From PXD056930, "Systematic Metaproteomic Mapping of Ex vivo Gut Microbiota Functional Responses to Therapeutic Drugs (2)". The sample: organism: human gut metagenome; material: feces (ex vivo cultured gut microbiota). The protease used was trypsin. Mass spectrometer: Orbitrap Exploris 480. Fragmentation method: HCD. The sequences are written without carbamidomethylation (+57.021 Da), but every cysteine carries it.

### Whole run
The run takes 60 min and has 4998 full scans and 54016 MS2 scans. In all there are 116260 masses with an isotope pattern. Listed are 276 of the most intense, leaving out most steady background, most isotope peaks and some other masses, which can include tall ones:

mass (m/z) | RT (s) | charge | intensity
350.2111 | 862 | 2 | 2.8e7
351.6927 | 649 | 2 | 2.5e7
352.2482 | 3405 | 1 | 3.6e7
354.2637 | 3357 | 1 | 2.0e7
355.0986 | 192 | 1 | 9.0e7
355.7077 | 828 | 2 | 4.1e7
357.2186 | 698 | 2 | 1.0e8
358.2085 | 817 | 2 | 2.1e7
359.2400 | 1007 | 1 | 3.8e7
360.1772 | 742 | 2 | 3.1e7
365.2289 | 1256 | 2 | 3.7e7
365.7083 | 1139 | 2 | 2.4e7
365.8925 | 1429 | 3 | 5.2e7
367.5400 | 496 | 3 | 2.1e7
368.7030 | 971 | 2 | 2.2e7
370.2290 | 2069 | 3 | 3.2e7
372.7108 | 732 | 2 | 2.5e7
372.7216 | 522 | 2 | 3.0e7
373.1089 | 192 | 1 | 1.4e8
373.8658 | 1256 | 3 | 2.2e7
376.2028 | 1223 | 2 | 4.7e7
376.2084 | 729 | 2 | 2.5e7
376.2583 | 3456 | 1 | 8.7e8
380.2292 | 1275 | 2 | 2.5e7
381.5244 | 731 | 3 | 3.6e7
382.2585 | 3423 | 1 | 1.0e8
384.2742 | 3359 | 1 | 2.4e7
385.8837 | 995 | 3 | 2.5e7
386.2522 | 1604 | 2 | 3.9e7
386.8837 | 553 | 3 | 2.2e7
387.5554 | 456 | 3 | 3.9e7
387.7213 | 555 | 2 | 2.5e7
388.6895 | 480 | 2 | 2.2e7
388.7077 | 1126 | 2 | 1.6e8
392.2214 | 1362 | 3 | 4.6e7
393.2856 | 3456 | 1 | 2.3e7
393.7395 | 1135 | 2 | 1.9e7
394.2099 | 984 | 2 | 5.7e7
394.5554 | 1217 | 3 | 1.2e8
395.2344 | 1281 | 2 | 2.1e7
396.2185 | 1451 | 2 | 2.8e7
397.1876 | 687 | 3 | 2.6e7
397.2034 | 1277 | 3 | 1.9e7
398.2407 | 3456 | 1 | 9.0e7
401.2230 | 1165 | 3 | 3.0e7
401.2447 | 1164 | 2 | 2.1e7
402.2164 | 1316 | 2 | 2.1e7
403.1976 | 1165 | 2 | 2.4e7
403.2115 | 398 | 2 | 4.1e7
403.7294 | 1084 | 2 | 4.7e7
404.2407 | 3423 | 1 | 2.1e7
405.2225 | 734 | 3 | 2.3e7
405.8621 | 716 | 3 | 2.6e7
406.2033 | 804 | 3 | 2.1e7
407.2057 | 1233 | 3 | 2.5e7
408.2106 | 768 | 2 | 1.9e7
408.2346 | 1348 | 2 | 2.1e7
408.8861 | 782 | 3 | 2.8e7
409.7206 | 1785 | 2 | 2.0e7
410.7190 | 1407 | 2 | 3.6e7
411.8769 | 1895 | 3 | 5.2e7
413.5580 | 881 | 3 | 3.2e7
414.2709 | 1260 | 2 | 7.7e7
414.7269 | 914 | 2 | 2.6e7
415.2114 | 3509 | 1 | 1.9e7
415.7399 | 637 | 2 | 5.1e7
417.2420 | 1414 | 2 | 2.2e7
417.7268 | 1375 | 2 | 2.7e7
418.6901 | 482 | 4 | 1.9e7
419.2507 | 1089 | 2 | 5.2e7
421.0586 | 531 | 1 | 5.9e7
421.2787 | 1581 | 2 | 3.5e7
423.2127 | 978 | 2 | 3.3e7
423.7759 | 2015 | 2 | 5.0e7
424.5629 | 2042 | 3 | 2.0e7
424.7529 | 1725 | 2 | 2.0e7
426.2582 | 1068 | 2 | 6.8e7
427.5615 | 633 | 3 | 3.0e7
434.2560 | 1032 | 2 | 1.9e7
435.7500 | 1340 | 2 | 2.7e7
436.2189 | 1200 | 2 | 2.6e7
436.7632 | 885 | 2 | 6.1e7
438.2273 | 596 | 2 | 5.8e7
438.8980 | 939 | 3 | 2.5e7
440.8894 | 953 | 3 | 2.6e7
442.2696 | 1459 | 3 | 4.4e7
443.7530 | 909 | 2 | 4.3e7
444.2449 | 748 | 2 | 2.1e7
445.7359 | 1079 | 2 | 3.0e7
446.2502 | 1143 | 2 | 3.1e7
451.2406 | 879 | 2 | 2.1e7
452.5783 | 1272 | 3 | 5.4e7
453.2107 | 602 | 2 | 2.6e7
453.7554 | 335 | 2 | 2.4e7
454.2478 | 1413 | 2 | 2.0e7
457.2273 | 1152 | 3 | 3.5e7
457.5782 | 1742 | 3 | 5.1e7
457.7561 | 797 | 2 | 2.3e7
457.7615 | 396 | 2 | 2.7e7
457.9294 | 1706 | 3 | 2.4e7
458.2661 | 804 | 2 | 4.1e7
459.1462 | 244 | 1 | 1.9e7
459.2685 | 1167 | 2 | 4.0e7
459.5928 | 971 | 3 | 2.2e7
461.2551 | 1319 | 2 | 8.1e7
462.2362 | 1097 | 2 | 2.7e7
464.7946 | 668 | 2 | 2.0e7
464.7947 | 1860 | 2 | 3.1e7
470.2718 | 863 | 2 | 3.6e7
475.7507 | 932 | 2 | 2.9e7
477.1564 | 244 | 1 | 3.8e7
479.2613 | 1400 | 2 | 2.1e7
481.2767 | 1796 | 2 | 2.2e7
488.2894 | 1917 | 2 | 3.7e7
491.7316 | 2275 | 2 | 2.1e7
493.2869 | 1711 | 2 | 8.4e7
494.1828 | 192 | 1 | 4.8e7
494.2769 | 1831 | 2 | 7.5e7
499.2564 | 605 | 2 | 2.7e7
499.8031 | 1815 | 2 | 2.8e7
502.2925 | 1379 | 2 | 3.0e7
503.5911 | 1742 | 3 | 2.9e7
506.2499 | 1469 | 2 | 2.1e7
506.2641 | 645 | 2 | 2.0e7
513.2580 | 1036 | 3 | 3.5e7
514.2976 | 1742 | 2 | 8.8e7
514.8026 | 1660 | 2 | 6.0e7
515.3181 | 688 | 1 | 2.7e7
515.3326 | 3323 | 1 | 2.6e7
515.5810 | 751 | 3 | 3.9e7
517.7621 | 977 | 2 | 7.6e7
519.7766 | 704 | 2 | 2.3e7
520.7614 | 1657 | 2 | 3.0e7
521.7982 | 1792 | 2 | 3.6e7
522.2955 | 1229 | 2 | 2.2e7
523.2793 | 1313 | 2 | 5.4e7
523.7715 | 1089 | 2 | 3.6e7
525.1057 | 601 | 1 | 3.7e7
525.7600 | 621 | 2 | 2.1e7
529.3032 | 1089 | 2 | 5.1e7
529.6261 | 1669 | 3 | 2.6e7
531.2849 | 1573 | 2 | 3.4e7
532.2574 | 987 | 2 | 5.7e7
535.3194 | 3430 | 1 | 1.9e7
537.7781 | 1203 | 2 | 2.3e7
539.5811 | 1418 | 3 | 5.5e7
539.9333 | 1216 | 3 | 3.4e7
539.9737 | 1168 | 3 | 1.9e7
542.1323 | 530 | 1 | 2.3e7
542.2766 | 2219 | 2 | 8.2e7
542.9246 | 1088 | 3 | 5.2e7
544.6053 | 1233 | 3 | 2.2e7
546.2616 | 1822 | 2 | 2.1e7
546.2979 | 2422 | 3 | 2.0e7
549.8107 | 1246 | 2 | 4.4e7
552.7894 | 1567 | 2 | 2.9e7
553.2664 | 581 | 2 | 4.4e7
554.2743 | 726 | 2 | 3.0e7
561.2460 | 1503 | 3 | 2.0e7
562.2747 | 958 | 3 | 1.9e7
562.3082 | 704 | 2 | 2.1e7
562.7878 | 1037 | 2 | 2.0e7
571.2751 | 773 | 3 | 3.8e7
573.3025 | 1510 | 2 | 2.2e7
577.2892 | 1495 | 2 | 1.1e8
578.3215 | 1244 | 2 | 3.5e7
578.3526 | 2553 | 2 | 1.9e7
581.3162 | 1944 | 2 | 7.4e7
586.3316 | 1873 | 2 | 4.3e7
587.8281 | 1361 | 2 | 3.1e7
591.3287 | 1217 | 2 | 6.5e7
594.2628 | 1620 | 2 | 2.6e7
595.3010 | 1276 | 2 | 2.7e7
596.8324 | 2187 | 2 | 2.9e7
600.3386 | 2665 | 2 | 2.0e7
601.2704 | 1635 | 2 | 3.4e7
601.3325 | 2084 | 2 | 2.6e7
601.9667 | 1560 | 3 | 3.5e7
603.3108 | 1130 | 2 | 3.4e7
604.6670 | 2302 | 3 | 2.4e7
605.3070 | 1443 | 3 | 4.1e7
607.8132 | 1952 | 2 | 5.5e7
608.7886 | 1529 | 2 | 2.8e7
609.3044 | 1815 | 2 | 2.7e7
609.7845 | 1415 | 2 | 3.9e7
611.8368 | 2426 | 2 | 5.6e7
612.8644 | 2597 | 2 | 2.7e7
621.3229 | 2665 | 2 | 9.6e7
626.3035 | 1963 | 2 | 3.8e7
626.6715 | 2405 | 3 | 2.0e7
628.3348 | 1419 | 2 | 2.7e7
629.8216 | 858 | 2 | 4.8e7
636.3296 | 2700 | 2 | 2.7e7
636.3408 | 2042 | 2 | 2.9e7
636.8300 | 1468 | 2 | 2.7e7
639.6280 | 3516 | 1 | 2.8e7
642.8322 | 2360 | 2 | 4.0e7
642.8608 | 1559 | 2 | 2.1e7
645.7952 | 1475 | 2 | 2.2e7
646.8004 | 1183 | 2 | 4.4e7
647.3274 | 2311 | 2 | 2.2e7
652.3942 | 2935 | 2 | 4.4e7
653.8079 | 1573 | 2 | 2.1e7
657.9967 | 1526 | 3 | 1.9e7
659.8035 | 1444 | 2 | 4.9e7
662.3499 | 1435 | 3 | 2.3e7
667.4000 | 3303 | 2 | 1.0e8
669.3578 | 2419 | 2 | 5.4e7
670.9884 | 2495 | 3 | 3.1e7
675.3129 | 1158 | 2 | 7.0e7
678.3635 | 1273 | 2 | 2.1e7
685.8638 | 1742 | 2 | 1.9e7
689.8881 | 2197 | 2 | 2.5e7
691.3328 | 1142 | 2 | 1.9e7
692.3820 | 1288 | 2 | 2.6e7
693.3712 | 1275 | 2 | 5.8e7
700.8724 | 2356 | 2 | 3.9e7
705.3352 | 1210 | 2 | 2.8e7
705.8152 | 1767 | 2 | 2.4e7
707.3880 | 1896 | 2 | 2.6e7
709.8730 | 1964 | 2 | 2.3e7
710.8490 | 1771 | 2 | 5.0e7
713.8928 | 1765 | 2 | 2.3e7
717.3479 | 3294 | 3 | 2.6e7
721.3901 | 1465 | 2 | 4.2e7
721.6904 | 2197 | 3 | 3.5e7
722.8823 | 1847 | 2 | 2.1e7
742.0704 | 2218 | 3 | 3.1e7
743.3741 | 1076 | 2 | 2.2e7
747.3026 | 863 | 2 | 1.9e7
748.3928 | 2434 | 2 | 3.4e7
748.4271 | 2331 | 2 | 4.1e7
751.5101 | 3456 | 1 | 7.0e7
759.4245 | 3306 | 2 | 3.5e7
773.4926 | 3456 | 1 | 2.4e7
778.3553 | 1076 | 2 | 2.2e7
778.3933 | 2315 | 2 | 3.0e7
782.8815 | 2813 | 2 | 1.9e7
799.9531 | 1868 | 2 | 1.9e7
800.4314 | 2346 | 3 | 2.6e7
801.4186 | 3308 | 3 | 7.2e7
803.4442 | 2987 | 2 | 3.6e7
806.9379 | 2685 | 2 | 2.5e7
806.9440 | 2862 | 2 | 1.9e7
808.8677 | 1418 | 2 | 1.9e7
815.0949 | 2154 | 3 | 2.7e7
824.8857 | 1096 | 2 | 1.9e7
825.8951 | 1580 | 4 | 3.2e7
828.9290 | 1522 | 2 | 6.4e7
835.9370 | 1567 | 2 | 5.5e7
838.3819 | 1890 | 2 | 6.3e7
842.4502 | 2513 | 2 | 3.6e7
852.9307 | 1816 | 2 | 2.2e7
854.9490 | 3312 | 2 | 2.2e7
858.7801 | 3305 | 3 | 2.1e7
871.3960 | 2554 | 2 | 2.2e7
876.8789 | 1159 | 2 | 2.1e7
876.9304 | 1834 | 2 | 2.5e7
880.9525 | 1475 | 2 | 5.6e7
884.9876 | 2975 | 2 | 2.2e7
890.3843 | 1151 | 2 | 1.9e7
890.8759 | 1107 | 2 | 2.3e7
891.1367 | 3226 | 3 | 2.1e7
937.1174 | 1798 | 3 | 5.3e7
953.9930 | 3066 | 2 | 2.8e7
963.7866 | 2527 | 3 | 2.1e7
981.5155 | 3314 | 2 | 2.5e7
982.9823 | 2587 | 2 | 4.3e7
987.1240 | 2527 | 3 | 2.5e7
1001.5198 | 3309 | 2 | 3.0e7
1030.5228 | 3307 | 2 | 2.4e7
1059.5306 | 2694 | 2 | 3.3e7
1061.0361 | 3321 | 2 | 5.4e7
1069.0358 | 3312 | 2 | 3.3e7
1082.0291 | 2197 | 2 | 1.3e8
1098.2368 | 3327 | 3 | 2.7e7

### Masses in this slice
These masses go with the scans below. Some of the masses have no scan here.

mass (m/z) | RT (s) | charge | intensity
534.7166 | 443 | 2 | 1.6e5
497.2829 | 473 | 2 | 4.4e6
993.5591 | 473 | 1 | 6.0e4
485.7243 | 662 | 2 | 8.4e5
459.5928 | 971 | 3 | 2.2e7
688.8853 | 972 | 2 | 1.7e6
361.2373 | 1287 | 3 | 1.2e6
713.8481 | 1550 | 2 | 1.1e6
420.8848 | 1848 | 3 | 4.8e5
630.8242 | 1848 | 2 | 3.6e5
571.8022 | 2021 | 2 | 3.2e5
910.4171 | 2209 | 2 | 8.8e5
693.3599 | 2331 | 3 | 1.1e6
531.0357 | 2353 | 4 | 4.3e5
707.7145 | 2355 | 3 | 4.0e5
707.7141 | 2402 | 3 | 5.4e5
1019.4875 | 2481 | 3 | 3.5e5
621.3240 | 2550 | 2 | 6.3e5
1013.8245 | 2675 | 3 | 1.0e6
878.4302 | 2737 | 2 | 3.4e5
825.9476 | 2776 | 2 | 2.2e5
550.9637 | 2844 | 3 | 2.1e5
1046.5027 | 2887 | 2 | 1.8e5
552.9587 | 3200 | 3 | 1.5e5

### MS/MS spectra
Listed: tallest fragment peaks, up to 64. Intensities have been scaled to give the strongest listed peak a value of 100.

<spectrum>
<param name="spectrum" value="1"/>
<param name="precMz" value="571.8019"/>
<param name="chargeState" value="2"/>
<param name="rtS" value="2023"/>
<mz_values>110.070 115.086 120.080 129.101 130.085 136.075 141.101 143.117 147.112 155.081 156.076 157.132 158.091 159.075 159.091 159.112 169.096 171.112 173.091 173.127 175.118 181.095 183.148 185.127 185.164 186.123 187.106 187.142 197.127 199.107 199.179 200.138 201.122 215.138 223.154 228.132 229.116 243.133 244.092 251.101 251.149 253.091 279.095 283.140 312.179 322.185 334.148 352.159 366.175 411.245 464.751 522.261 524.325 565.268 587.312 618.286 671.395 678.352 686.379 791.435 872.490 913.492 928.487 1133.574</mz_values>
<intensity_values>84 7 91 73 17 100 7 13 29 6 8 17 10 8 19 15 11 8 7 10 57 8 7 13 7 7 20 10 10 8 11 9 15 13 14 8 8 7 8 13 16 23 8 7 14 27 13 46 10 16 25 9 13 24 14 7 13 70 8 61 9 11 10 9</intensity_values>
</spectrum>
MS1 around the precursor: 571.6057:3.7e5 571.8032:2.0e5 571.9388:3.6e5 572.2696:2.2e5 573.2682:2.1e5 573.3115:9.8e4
First choice: VDHLINEFR - 99%
Matched peaks: [(175.118, "y1"), (322.185, "y2"), (565.268, "y4"), (283.140, "y4^2"), (678.352, "y5"), (791.435, "y6"), (928.487, "y7"), (464.751, "y7^2"), (522.261, "y8^2"), (352.159, "b3"), (158.091, "y1-NH3"), (334.148, "b3-H2O"), (187.106, "a2"), (200.138, "int IN-CO"), (223.154, "int HL-CO"), (228.132, "int IN"), (244.092, "int NE"), (251.149, "int HL"), (253.091, "int DH"), (366.175, "int DHL"), (110.070, "Imm-H"), (120.080, "Imm-F")]

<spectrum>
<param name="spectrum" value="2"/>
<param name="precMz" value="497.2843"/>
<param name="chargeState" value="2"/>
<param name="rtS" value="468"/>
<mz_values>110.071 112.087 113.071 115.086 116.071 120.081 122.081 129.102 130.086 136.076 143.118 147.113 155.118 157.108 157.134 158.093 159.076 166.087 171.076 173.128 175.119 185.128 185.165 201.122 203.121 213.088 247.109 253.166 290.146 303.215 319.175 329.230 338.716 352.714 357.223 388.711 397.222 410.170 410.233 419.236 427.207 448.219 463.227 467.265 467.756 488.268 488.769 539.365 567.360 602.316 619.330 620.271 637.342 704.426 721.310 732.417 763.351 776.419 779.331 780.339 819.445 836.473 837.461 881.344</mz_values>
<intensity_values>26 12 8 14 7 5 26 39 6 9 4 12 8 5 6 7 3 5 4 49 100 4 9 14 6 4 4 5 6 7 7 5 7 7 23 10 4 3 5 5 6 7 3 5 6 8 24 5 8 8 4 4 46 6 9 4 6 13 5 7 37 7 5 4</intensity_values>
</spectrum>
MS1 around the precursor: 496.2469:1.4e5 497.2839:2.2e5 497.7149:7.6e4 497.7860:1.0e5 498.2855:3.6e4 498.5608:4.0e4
First choice: SIRPLHDR - 95%
Matched peaks: [(175.119, "y1"), (290.146, "y2"), (427.207, "y3"), (637.342, "y5"), (319.175, "y5^2"), (397.222, "y6^2"), (201.122, "b2"), (357.223, "b3"), (567.360, "b5"), (704.426, "b6"), (352.714, "b6^2"), (819.445, "b7"), (410.233, "b7^2"), (157.108, "y1-H2O"), (158.093, "y1-NH3"), (619.330, "y5-H2O"), (776.419, "y6-NH3"), (388.711, "y6-NH3^2"), (173.128, "a2"), (329.230, "a3"), (539.365, "a5"), (488.769, "p-NH3^2"), (463.227, "int PLHD"), (110.071, "Imm-H"), (112.087, "Imm-R-NH3")]

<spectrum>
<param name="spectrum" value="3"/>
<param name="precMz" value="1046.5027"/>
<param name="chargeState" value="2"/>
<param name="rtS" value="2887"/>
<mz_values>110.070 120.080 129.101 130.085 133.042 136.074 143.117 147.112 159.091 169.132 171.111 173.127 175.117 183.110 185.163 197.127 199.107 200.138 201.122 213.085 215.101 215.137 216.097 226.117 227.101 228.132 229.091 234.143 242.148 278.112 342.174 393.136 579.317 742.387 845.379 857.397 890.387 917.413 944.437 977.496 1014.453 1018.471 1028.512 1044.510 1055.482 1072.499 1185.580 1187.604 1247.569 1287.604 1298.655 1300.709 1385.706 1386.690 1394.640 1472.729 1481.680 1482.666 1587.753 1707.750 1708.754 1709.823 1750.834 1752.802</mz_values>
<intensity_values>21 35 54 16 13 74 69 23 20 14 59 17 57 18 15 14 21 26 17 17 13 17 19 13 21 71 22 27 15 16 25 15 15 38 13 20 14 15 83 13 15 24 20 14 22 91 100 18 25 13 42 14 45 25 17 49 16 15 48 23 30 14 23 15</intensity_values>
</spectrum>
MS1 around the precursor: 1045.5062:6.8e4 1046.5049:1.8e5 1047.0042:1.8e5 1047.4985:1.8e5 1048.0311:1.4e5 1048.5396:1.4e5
First choice: GIVDPESFTQTYDEYISK - 90%
Matched peaks: [(147.112, "y1"), (234.143, "y2"), (917.413, "y7"), (1018.471, "y8"), (1247.569, "y10"), (1394.640, "y11"), (1481.680, "y12"), (1707.750, "y14"), (171.111, "b2"), (129.101, "y1-H2O"), (130.085, "y1-NH3"), (845.379, "y14-H2O^2"), (143.117, "a2"), (120.080, "Imm-F"), (136.074, "Imm-Y"), (1708.754, "y14 iso1")]

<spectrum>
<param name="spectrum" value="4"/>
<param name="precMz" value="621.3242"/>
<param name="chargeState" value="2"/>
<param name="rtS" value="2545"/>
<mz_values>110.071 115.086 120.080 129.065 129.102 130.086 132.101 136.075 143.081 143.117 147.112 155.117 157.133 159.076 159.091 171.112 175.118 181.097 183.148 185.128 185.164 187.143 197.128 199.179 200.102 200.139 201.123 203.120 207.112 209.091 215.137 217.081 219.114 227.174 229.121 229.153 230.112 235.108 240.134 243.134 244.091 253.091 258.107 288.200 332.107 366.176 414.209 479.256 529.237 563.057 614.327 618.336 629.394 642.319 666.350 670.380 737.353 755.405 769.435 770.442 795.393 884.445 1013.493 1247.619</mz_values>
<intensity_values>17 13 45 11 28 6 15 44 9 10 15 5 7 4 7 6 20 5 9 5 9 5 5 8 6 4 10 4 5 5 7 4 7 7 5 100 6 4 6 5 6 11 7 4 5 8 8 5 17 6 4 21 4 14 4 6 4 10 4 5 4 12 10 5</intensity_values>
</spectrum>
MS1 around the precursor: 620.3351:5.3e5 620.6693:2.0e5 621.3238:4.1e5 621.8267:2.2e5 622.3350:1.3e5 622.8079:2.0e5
First choice: YLHDLLEEPI - 99%
Matched peaks: [(132.101, "y1"), (229.153, "y2"), (414.209, "b3"), (529.237, "b4"), (642.319, "b5"), (755.405, "b6"), (884.445, "b7"), (1013.493, "b8"), (614.327, "a5"), (366.176, "int LHD"), (479.256, "int LHDL"), (110.071, "Imm-H"), (136.075, "Imm-Y")]

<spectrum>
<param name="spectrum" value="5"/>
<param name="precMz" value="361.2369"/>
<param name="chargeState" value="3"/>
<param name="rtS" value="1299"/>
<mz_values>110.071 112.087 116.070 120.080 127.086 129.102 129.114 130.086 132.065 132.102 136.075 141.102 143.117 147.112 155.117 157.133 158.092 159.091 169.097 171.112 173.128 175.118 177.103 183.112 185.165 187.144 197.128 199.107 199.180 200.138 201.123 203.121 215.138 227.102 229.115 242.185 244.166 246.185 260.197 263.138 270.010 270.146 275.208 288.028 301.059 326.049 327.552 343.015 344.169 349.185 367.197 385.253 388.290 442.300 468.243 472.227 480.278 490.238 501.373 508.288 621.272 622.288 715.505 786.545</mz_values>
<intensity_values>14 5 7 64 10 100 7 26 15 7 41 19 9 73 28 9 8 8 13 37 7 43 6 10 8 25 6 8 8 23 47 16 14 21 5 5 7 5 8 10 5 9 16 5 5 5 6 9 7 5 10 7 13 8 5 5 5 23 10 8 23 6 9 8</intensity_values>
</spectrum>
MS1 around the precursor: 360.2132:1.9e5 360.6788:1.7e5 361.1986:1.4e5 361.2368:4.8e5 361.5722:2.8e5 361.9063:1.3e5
First choice: TPPATILIKK - 99%
Matched peaks: [(147.112, "y1"), (275.208, "y2"), (388.290, "y3"), (501.373, "y4"), (715.505, "y6"), (786.545, "y7"), (442.300, "y8^2"), (327.552, "y9^3"), (199.107, "b2"), (367.197, "b4"), (468.243, "b5"), (129.102, "y1-H2O"), (130.086, "y1-NH3"), (349.185, "b4-H2O"), (171.112, "a2"), (270.146, "int PAT"), (480.278, "int PPATI")]

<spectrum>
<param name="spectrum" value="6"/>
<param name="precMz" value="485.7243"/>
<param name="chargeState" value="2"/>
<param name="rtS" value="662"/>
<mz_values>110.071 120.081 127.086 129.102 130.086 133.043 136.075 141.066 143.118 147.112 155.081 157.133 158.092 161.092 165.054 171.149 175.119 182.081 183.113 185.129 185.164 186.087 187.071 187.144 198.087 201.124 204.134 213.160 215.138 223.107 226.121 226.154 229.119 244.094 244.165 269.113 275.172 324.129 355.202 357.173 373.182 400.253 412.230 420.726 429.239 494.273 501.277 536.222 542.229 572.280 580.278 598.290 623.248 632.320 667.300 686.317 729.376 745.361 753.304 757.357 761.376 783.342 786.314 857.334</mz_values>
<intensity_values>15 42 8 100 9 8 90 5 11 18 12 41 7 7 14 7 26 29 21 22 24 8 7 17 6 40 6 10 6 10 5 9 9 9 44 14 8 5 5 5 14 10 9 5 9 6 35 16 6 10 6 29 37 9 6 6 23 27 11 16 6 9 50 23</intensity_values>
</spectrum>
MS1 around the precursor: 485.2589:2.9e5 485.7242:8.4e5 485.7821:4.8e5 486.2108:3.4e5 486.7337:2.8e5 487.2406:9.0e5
First choice: LAYSSCNR - 95%
Matched peaks: [(175.119, "y1"), (536.222, "y4"), (623.248, "y5"), (786.314, "y6"), (185.129, "b2"), (158.092, "y1-NH3"), (157.133, "a2"), (133.043, "Imm-C(cam)"), (136.075, "Imm-Y")]

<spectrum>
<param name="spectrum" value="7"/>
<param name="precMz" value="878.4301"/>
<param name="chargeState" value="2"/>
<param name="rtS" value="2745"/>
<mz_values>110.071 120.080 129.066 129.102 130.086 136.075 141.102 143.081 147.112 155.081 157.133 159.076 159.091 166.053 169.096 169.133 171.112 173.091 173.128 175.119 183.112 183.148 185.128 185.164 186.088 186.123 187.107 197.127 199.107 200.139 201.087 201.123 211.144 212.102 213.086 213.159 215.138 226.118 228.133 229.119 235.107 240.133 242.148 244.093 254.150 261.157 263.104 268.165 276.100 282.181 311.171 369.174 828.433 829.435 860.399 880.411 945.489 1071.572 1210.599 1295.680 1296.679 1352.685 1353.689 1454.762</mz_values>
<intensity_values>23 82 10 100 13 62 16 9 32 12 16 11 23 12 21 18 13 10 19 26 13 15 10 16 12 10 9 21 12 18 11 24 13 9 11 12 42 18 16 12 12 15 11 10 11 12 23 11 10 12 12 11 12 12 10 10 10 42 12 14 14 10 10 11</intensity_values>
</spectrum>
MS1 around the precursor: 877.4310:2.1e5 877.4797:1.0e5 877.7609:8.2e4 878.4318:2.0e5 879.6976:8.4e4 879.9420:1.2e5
First choice: unknown

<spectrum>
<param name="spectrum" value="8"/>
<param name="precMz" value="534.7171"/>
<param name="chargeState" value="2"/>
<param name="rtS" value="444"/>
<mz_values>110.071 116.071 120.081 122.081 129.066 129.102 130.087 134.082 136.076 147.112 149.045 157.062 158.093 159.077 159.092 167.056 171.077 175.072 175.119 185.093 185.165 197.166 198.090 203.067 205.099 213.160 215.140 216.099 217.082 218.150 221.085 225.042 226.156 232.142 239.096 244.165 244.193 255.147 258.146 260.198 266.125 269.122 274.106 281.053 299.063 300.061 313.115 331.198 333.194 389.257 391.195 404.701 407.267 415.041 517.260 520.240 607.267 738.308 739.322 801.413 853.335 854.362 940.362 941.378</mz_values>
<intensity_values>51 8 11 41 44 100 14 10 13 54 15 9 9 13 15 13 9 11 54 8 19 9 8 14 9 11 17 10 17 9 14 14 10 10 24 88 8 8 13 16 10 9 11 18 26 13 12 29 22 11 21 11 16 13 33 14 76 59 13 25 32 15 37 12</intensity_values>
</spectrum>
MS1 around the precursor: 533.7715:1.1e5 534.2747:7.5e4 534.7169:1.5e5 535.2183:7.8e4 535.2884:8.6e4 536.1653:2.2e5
First choice: GASDMSESER - 99%
Matched peaks: [(175.119, "y1"), (391.195, "y3"), (520.240, "y4"), (607.267, "y5"), (738.308, "y6"), (853.335, "y7"), (940.362, "y8"), (129.066, "b2"), (216.099, "b3"), (158.093, "y1-NH3"), (198.090, "b3-H2O"), (313.115, "b4-H2O"), (274.106, "int ASD")]

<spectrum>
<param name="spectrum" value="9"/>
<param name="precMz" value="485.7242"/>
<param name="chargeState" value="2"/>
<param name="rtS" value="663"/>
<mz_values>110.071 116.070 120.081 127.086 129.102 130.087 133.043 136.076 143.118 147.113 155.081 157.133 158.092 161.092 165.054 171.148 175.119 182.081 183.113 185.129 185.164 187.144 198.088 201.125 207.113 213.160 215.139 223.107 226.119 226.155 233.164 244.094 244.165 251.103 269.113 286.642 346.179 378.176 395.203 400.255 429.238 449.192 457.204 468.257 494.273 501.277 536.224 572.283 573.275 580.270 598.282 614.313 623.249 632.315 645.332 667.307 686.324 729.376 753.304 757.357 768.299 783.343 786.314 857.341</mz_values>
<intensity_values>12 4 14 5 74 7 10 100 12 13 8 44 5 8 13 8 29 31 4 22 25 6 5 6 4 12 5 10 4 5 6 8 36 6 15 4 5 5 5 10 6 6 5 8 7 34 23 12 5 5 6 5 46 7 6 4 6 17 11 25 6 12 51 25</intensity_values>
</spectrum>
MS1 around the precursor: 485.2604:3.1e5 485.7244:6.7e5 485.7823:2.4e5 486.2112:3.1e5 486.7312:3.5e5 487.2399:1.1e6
The same precursor as scan 6 and at about the same time. Recurring here: scan 6's b2, y1, y4, y5 and y6.
First choice: LAYSSCNR - 99%
Matched peaks: [(175.119, "y1"), (449.192, "y3"), (536.224, "y4"), (623.249, "y5"), (786.314, "y6"), (857.341, "y7"), (185.129, "b2"), (158.092, "y1-NH3"), (768.299, "y6-H2O"), (157.133, "a2"), (133.043, "Imm-C(cam)"), (136.076, "Imm-Y")]

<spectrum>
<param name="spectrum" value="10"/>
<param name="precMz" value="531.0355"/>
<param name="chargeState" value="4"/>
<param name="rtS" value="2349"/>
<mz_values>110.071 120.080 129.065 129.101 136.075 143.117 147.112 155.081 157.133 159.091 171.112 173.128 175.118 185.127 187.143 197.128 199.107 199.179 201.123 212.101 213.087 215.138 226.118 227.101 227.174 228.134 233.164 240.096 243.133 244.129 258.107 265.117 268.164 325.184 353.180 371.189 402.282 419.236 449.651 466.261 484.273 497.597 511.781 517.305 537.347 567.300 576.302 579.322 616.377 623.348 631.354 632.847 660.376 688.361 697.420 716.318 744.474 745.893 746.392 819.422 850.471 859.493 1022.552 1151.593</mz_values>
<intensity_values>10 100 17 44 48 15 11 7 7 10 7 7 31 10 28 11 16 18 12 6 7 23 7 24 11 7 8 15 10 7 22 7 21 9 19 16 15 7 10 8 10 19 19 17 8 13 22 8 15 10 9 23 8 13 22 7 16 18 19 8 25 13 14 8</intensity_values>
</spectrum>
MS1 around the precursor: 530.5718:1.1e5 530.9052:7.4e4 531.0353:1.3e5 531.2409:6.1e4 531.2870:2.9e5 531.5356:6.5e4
First choice: EQIIFPEIEYDKVDKVR - 99%
Matched peaks: [(175.118, "y1"), (402.282, "y3"), (517.305, "y4"), (616.377, "y5"), (744.474, "y6"), (859.493, "y7"), (1022.552, "y8"), (511.781, "y8^2"), (1151.593, "y9"), (576.302, "y9^2"), (632.847, "y10^2"), (745.893, "y12^2"), (497.597, "y12^3"), (819.422, "y13^2"), (258.107, "b2"), (371.189, "b3"), (484.273, "b4"), (567.300, "y9-H2O^2"), (688.361, "y11-H2O^2"), (240.096, "b2-H2O"), (353.180, "b3-H2O"), (466.261, "b4-H2O"), (199.107, "int PE-CO"), (199.179, "int II-CO"), (215.138, "int EI-CO"), (227.101, "int PE"), (227.174, "int II"), (243.133, "int EI"), (244.129, "int DK"), (120.080, "Imm-F"), (136.075, "Imm-Y"), (746.392, "y12^2 iso1")]

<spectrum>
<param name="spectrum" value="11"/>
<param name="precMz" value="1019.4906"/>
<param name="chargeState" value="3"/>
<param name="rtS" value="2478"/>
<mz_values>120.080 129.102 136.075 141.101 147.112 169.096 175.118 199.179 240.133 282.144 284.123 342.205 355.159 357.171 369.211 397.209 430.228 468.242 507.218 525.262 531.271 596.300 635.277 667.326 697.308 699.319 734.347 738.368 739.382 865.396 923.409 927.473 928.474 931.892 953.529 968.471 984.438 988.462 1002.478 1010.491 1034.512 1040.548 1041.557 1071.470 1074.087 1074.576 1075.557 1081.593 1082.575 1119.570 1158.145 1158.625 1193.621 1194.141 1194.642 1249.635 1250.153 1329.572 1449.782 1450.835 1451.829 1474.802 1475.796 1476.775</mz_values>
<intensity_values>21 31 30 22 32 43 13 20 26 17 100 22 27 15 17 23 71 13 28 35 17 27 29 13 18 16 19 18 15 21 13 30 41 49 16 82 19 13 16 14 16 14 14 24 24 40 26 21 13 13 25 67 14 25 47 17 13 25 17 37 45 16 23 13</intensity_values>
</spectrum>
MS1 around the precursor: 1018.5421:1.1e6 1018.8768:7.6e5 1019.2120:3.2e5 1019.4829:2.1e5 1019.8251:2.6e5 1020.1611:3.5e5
First choice: IIDLGN(deam)GQVGLIPTTSM(ox)GNSSSYVQCAEK - 75%; or something else - 25%
Matched peaks: [(147.112, "y1"), (507.218, "y4"), (635.277, "y5"), (734.347, "y6"), (984.438, "y8"), (1071.470, "y9"), (1329.572, "y12"), (931.892, "y17^2"), (342.205, "b3"), (1081.593, "b11"), (129.102, "y1-H2O"), (667.326, "b7-NH3"), (1475.796, "b15-H2O"), (1476.775, "b15-NH3"), (199.179, "a2"), (136.075, "Imm-Y")]

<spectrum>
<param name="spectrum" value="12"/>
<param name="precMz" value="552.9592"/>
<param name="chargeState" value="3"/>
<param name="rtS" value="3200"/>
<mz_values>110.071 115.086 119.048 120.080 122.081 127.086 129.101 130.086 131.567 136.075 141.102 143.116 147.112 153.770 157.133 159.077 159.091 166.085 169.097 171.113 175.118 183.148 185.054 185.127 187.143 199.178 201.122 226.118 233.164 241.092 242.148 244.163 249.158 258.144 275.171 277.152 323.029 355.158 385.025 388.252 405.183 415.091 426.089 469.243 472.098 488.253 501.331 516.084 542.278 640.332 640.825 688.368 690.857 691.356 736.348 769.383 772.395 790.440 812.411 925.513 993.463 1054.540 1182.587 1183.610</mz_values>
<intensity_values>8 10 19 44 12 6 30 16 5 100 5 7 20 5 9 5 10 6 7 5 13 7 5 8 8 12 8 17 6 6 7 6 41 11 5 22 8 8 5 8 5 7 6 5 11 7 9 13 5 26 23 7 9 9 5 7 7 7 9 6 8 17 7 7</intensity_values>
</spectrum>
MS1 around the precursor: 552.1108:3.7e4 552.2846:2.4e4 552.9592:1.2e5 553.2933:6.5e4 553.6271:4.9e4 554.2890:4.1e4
First choice: LYTPQEISAMILQK and a sodium ion in place of a proton (+21.982 Da), position not fixed by the fragments - 90%
Matched peaks: [(147.112, "y1"), (275.171, "y2"), (388.252, "y3"), (501.331, "y4"), (790.440, "y7"), (1054.540, "y9"), (640.332, "y11^2"), (690.857, "y12^2"), (772.395, "y13^2"), (277.152, "b2"), (129.101, "y1-H2O"), (130.086, "y1-NH3"), (258.144, "y2-NH3"), (249.158, "a2"), (136.075, "Imm-Y"), (691.356, "y12^2 iso1")]

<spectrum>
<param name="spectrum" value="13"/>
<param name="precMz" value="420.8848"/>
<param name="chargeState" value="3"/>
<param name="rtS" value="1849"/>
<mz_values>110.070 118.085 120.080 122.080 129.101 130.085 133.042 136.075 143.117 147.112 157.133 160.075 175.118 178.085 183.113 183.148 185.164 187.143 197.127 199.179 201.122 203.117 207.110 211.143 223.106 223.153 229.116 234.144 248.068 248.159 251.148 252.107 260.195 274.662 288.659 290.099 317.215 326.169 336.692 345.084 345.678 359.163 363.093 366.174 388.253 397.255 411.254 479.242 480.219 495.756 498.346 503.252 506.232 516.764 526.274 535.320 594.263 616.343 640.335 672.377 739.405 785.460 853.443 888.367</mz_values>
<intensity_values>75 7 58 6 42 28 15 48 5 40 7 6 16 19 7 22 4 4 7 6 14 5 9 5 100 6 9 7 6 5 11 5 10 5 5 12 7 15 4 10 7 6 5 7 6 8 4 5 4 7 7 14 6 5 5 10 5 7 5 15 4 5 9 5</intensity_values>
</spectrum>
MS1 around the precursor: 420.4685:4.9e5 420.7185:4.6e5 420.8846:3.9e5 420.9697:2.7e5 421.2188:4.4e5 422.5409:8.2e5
First choice: IDSCIHFAGLK - 99%
Matched peaks: [(147.112, "y1"), (260.195, "y2"), (317.215, "y3"), (388.253, "y4"), (535.320, "y5"), (672.377, "y6"), (336.692, "y6^2"), (785.460, "y7"), (516.764, "y9^2"), (229.116, "b2"), (129.101, "y1-H2O"), (130.085, "y1-NH3"), (201.122, "a2"), (345.084, "int DSC-H2O"), (363.093, "int DSC"), (110.070, "Imm-H"), (120.080, "Imm-F"), (133.042, "Imm-C(cam)")]

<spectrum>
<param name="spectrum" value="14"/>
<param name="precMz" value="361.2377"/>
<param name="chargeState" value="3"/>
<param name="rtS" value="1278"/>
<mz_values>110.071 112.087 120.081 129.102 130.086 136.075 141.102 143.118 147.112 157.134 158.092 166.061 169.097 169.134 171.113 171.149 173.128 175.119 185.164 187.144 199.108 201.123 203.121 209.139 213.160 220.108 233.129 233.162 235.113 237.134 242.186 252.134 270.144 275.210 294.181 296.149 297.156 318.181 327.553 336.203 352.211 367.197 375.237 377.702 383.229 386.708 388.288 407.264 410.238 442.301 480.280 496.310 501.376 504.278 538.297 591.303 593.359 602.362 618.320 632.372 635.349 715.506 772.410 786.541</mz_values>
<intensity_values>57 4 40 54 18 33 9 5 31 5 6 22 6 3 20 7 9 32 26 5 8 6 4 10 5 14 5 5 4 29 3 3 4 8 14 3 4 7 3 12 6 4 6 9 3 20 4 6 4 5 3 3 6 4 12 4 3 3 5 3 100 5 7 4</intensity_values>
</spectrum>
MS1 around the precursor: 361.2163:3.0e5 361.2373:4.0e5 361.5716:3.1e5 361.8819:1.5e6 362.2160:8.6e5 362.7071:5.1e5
The same precursor as scan 5 and at about the same time. The peaks in common include that scan's y1, y2, y3, y4, y6, y7, y8^2 and y9^3.
First choice: TPPATILIKK - 90%
Matched peaks: [(147.112, "y1"), (275.210, "y2"), (388.288, "y3"), (501.376, "y4"), (715.506, "y6"), (786.541, "y7"), (442.301, "y8^2"), (327.553, "y9^3"), (199.108, "b2"), (367.197, "b4"), (129.102, "y1-H2O"), (130.086, "y1-NH3"), (171.113, "a2")]

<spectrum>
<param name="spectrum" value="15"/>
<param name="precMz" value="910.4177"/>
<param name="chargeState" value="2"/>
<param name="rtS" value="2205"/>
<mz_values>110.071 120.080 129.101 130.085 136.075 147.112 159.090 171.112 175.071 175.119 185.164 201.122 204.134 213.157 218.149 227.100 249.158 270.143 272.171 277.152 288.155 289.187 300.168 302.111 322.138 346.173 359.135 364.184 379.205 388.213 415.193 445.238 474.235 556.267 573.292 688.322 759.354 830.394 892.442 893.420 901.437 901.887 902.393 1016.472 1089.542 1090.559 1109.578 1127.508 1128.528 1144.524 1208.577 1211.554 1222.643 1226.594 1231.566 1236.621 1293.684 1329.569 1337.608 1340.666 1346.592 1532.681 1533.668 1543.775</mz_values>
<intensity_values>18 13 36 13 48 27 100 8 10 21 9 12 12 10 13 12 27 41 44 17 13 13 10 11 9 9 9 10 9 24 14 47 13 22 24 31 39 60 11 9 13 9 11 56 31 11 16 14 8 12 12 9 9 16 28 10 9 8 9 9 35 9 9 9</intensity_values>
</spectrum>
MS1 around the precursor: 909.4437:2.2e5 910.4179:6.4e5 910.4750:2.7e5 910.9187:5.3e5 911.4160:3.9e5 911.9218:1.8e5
First choice: SSLWDSQWAADQGPSGK - 99%
Matched peaks: [(147.112, "y1"), (204.134, "y2"), (388.213, "y4"), (445.238, "y5"), (573.292, "y6"), (688.322, "y7"), (759.354, "y8"), (830.394, "y9"), (1016.472, "y10"), (1144.524, "y11"), (1231.566, "y12"), (1346.592, "y13"), (1532.681, "y14"), (175.071, "b2"), (288.155, "b3"), (474.235, "b4"), (129.101, "y1-H2O"), (130.085, "y1-NH3"), (556.267, "y6-NH3"), (1127.508, "y11-NH3"), (1329.569, "y13-NH3"), (270.143, "b3-H2O"), (901.887, "p-NH3^2"), (201.122, "int SL"), (300.168, "int LW"), (302.111, "int WD"), (415.193, "int LWD"), (159.090, "Imm-W"), (902.393, "p-NH3^2 iso1")]

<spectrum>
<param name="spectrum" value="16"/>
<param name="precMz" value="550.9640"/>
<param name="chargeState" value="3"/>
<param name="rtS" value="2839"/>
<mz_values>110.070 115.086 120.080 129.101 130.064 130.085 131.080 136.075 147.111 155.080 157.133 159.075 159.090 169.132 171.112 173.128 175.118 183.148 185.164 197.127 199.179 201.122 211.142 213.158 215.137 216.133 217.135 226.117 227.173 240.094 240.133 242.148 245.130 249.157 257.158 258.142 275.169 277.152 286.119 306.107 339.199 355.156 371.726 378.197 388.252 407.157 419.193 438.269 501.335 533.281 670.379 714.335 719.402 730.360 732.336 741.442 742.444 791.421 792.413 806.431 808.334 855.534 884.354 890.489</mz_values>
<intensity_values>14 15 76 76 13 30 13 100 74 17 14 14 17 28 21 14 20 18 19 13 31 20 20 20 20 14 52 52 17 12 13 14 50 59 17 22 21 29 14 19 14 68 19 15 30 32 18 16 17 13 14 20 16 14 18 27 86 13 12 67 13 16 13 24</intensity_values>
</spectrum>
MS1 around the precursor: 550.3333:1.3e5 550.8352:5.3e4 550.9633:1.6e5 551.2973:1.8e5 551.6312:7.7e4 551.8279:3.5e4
Compared with scan 12, the neutral mass is about 5.99 Da lighter. Shared peaks include that scan's b2, y1, y2, y3 and y4.
First choice: LYTPQEISAM(ox)ILQK - 99%
Matched peaks: [(147.111, "y1"), (275.169, "y2"), (388.252, "y3"), (501.335, "y4"), (719.402, "y6"), (806.431, "y7"), (277.152, "b2"), (378.197, "b3"), (129.101, "y1-H2O"), (130.085, "y1-NH3"), (257.158, "y2-H2O"), (258.142, "y2-NH3"), (742.444, "y7-CH4SO"), (714.335, "b6-H2O"), (249.157, "a2"), (306.107, "int SAM(ox)"), (355.156, "int PQE"), (419.193, "int ISAM(ox)"), (136.075, "Imm-Y")]

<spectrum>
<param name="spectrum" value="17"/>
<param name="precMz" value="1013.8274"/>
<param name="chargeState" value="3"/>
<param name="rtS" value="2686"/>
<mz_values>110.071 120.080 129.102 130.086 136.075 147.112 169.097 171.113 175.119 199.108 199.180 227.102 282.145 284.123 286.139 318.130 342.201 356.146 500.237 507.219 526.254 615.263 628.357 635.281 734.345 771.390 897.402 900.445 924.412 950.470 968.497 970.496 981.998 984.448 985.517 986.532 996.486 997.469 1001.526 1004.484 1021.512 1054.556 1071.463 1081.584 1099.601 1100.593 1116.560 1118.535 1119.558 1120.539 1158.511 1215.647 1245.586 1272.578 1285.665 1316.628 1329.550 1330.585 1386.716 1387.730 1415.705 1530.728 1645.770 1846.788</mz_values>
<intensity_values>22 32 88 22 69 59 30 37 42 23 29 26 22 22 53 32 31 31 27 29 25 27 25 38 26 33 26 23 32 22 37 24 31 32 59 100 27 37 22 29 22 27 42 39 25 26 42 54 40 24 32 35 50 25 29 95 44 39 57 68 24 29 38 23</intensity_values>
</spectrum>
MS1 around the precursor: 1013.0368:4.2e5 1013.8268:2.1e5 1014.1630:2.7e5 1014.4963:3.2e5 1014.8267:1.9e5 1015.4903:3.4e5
First choice: IIDLGNGQVGLIPTTSMGNSSSYVQCAEK - 90%
Matched peaks: [(147.112, "y1"), (507.219, "y4"), (635.281, "y5"), (734.345, "y6"), (897.402, "y7"), (984.448, "y8"), (1071.463, "y9"), (1158.511, "y10"), (1329.550, "y12"), (1846.788, "y17"), (342.201, "b3"), (129.102, "y1-H2O"), (130.086, "y1-NH3"), (199.180, "a2"), (286.139, "int DLG"), (136.075, "Imm-Y")]

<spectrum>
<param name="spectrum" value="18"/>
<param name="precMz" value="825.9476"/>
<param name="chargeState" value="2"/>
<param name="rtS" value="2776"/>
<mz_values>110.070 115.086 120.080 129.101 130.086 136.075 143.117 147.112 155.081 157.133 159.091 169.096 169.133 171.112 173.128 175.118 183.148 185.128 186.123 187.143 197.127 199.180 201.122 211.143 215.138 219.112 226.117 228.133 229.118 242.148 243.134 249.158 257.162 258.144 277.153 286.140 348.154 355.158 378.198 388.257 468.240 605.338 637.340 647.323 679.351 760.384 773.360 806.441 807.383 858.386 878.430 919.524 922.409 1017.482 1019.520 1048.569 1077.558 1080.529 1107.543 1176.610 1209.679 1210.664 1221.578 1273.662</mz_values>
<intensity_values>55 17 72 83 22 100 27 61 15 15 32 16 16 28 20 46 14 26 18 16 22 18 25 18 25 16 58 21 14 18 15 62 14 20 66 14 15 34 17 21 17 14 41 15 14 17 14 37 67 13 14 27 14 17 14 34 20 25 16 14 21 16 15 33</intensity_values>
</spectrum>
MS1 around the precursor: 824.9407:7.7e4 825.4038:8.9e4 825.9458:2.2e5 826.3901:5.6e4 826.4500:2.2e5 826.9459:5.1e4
The same neutral mass as scan 16, in a different charge state. Shared peaks include that scan's b2, b3, y1, y3 and y7.
First choice: LYTPQEISAM(ox)ILQK - 90%
Matched peaks: [(147.112, "y1"), (388.257, "y3"), (806.441, "y7"), (919.524, "y8"), (1048.569, "y9"), (1176.610, "y10"), (1273.662, "y11"), (637.340, "y11^2"), (277.153, "b2"), (378.198, "b3"), (129.101, "y1-H2O"), (130.086, "y1-NH3"), (258.144, "y2-NH3"), (1209.679, "y11-CH4SO"), (605.338, "y11-CH4SO^2"), (679.351, "y12-NH3^2"), (760.384, "y13-H2O^2"), (249.158, "a2"), (355.158, "int PQE"), (468.240, "int PQEI"), (136.075, "Imm-Y")]

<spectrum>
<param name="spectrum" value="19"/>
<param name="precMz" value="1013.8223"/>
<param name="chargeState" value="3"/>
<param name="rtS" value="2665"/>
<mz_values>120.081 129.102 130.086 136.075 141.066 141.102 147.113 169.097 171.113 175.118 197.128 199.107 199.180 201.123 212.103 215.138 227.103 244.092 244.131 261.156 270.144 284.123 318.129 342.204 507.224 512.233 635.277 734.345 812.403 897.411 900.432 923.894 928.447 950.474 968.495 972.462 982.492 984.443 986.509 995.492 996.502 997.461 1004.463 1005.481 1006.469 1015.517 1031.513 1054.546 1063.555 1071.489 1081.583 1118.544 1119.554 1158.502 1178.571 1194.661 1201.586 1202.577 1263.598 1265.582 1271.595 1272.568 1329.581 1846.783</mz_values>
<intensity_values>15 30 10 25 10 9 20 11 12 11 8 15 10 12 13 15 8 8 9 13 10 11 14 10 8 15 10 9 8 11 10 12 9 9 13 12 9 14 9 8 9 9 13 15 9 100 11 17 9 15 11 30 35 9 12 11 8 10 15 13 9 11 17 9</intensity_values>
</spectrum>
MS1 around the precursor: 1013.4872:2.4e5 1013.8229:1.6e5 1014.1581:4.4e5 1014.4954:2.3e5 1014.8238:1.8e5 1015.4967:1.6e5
The same precursor as scan 17 and at about the same time. Shared peaks include that scan's y1, y4, y5, y6, y7, y8, y10 and y17.
First choice: IIDLGNGQVGLIPTTSMGNSSSYVQCAEK - 90%
Matched peaks: [(147.113, "y1"), (507.224, "y4"), (635.277, "y5"), (734.345, "y6"), (897.411, "y7"), (984.443, "y8"), (1071.489, "y9"), (1158.502, "y10"), (1272.568, "y11"), (1329.581, "y12"), (1846.783, "y17"), (923.894, "y17^2"), (342.204, "b3"), (129.102, "y1-H2O"), (130.086, "y1-NH3"), (199.180, "a2"), (136.075, "Imm-Y")]

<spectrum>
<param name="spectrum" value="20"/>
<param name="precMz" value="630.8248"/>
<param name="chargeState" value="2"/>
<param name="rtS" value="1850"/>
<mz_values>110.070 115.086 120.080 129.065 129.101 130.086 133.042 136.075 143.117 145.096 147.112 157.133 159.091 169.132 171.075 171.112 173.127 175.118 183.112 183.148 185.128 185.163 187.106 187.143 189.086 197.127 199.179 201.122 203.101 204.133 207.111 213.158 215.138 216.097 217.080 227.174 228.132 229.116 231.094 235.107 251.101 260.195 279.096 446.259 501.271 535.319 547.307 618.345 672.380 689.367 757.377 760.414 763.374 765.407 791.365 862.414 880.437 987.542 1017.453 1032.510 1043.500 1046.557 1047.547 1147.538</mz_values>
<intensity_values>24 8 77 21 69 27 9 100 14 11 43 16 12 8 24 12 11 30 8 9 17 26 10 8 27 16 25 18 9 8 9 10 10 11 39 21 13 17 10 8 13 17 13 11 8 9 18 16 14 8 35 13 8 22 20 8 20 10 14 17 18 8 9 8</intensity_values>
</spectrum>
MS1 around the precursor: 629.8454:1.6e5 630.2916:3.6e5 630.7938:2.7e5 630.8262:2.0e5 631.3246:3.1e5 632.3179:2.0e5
The same neutral mass as scan 13, in a different charge state and at about the same time. Shared peaks include scan 13's b2, y1, y2, y5 and y6.
First choice: IDSCIHFAGLK - 99%
Matched peaks: [(147.112, "y1"), (260.195, "y2"), (535.319, "y5"), (672.380, "y6"), (1032.510, "y9"), (1147.538, "y10"), (229.116, "b2"), (129.101, "y1-H2O"), (130.086, "y1-NH3"), (201.122, "a2"), (110.070, "Imm-H"), (120.080, "Imm-F"), (133.042, "Imm-C(cam)")]

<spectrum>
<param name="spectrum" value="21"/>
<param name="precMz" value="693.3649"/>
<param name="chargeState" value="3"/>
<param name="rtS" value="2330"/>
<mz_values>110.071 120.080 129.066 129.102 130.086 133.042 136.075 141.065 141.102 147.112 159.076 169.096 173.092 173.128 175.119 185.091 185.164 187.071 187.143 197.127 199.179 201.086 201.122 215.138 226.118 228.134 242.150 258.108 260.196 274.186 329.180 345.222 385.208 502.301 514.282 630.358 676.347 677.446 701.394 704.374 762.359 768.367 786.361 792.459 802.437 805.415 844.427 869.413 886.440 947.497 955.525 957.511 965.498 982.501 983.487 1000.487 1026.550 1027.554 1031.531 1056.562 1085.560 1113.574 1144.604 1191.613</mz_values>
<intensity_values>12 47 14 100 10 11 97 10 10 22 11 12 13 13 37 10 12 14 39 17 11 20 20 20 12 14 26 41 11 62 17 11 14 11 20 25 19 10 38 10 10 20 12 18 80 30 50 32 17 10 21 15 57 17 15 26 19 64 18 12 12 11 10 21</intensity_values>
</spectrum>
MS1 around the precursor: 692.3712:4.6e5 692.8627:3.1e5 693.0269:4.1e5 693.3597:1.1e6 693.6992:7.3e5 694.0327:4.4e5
First choice: ADACQIVKPAFSLTAEDIK with an M+1 precursor - 75%; or something else - 25%
Matched peaks: [(147.112, "y1"), (260.196, "y2"), (676.347, "y6"), (1191.613, "y11"), (187.071, "b2"), (258.108, "b3"), (886.440, "b8"), (983.487, "b9"), (129.102, "y1-H2O"), (130.086, "y1-NH3"), (869.413, "b8-NH3"), (159.076, "a2"), (120.080, "Imm-F"), (133.042, "Imm-C(cam)")]

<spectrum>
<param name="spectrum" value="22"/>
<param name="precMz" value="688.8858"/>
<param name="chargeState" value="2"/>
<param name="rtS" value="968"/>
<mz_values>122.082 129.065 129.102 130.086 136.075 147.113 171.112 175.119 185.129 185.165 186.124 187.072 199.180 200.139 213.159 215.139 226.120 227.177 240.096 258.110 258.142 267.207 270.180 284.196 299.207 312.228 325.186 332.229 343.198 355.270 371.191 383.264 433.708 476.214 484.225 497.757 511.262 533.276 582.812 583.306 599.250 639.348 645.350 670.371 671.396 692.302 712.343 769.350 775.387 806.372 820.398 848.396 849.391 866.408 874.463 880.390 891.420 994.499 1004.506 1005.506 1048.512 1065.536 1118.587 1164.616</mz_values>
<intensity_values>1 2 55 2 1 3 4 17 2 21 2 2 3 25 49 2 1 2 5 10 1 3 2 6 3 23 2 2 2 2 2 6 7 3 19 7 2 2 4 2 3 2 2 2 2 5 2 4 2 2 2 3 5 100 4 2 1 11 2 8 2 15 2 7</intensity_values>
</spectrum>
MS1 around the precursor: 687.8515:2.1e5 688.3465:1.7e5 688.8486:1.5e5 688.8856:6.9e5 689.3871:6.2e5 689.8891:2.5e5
First choice: VLVAKPGLDGHDR - 99%
Matched peaks: [(175.119, "y1"), (484.225, "y4"), (599.250, "y5"), (712.343, "y6"), (769.350, "y7"), (866.408, "y8"), (433.708, "y8^2"), (994.499, "y9"), (497.757, "y9^2"), (1065.536, "y10"), (533.276, "y10^2"), (1164.616, "y11"), (582.812, "y11^2"), (639.348, "y12^2"), (213.159, "b2"), (312.228, "b3"), (383.264, "b4"), (848.396, "y8-H2O"), (849.391, "y8-NH3"), (1048.512, "y10-NH3"), (185.165, "a2"), (355.270, "a4"), (171.112, "int VA"), (200.139, "int AK"), (284.196, "int LVA"), (299.207, "int VAK")]

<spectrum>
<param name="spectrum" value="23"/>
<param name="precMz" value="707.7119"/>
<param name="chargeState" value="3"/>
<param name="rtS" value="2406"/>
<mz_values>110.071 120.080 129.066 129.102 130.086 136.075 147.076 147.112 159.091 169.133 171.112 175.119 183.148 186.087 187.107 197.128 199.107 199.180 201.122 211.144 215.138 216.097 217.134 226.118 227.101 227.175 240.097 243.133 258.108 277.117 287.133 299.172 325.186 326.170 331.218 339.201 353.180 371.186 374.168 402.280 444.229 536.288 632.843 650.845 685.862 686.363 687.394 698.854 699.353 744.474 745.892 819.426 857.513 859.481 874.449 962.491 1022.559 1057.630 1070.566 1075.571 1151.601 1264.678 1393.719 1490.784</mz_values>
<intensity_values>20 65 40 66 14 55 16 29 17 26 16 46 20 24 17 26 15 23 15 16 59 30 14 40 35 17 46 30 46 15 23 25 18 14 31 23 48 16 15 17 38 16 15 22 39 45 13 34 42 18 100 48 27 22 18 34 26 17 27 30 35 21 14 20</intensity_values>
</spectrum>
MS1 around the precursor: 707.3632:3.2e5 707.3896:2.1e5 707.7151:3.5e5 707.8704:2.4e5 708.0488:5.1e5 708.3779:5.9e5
The same neutral mass as scan 10, at another charge. Shared peaks include that scan's y1, y3, y6, y8, y9, y10^2, y12^2 and y13^2.
First choice: EQIIFPEIEYDKVDKVR - 99%
Matched peaks: [(175.119, "y1"), (402.280, "y3"), (744.474, "y6"), (1022.559, "y8"), (1151.601, "y9"), (1264.678, "y10"), (632.843, "y10^2"), (1393.719, "y11"), (1490.784, "y12"), (745.892, "y12^2"), (819.426, "y13^2"), (258.108, "b2"), (371.186, "b3"), (240.097, "b2-H2O"), (353.180, "b3-H2O"), (374.168, "int FPE"), (120.080, "Imm-F"), (136.075, "Imm-Y")]

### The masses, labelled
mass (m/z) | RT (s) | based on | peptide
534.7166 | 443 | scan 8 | GASDMSESER
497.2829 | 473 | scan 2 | SIRPLHDR
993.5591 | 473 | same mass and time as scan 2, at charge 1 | SIRPLHDR
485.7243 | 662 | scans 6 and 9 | LAYSSCNR
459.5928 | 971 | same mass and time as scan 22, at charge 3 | VLVAKPGLDGHDR
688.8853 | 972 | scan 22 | VLVAKPGLDGHDR
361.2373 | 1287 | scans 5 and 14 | TPPATILIKK
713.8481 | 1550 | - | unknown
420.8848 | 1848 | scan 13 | IDSCIHFAGLK
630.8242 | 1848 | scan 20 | IDSCIHFAGLK
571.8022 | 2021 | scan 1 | VDHLINEFR
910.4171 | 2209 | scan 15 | SSLWDSQWAADQGPSGK
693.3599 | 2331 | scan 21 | ADACQIVKPAFSLTAEDIK with an M+1 precursor (uncertain)
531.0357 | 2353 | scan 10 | EQIIFPEIEYDKVDKVR
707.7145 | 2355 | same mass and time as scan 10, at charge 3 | EQIIFPEIEYDKVDKVR
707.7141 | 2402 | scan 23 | EQIIFPEIEYDKVDKVR
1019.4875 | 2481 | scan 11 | IIDLGN(deam)GQVGLIPTTSM(ox)GNSSSYVQCAEK (uncertain)
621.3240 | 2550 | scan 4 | YLHDLLEEPI
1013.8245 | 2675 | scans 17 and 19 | IIDLGNGQVGLIPTTSMGNSSSYVQCAEK
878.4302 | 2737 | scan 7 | unknown
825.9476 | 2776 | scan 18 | LYTPQEISAM(ox)ILQK
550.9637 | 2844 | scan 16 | LYTPQEISAM(ox)ILQK
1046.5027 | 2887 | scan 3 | GIVDPESFTQTYDEYISK
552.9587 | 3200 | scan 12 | LYTPQEISAMILQK + a sodium ion in place of a proton (+21.982 Da) (site open)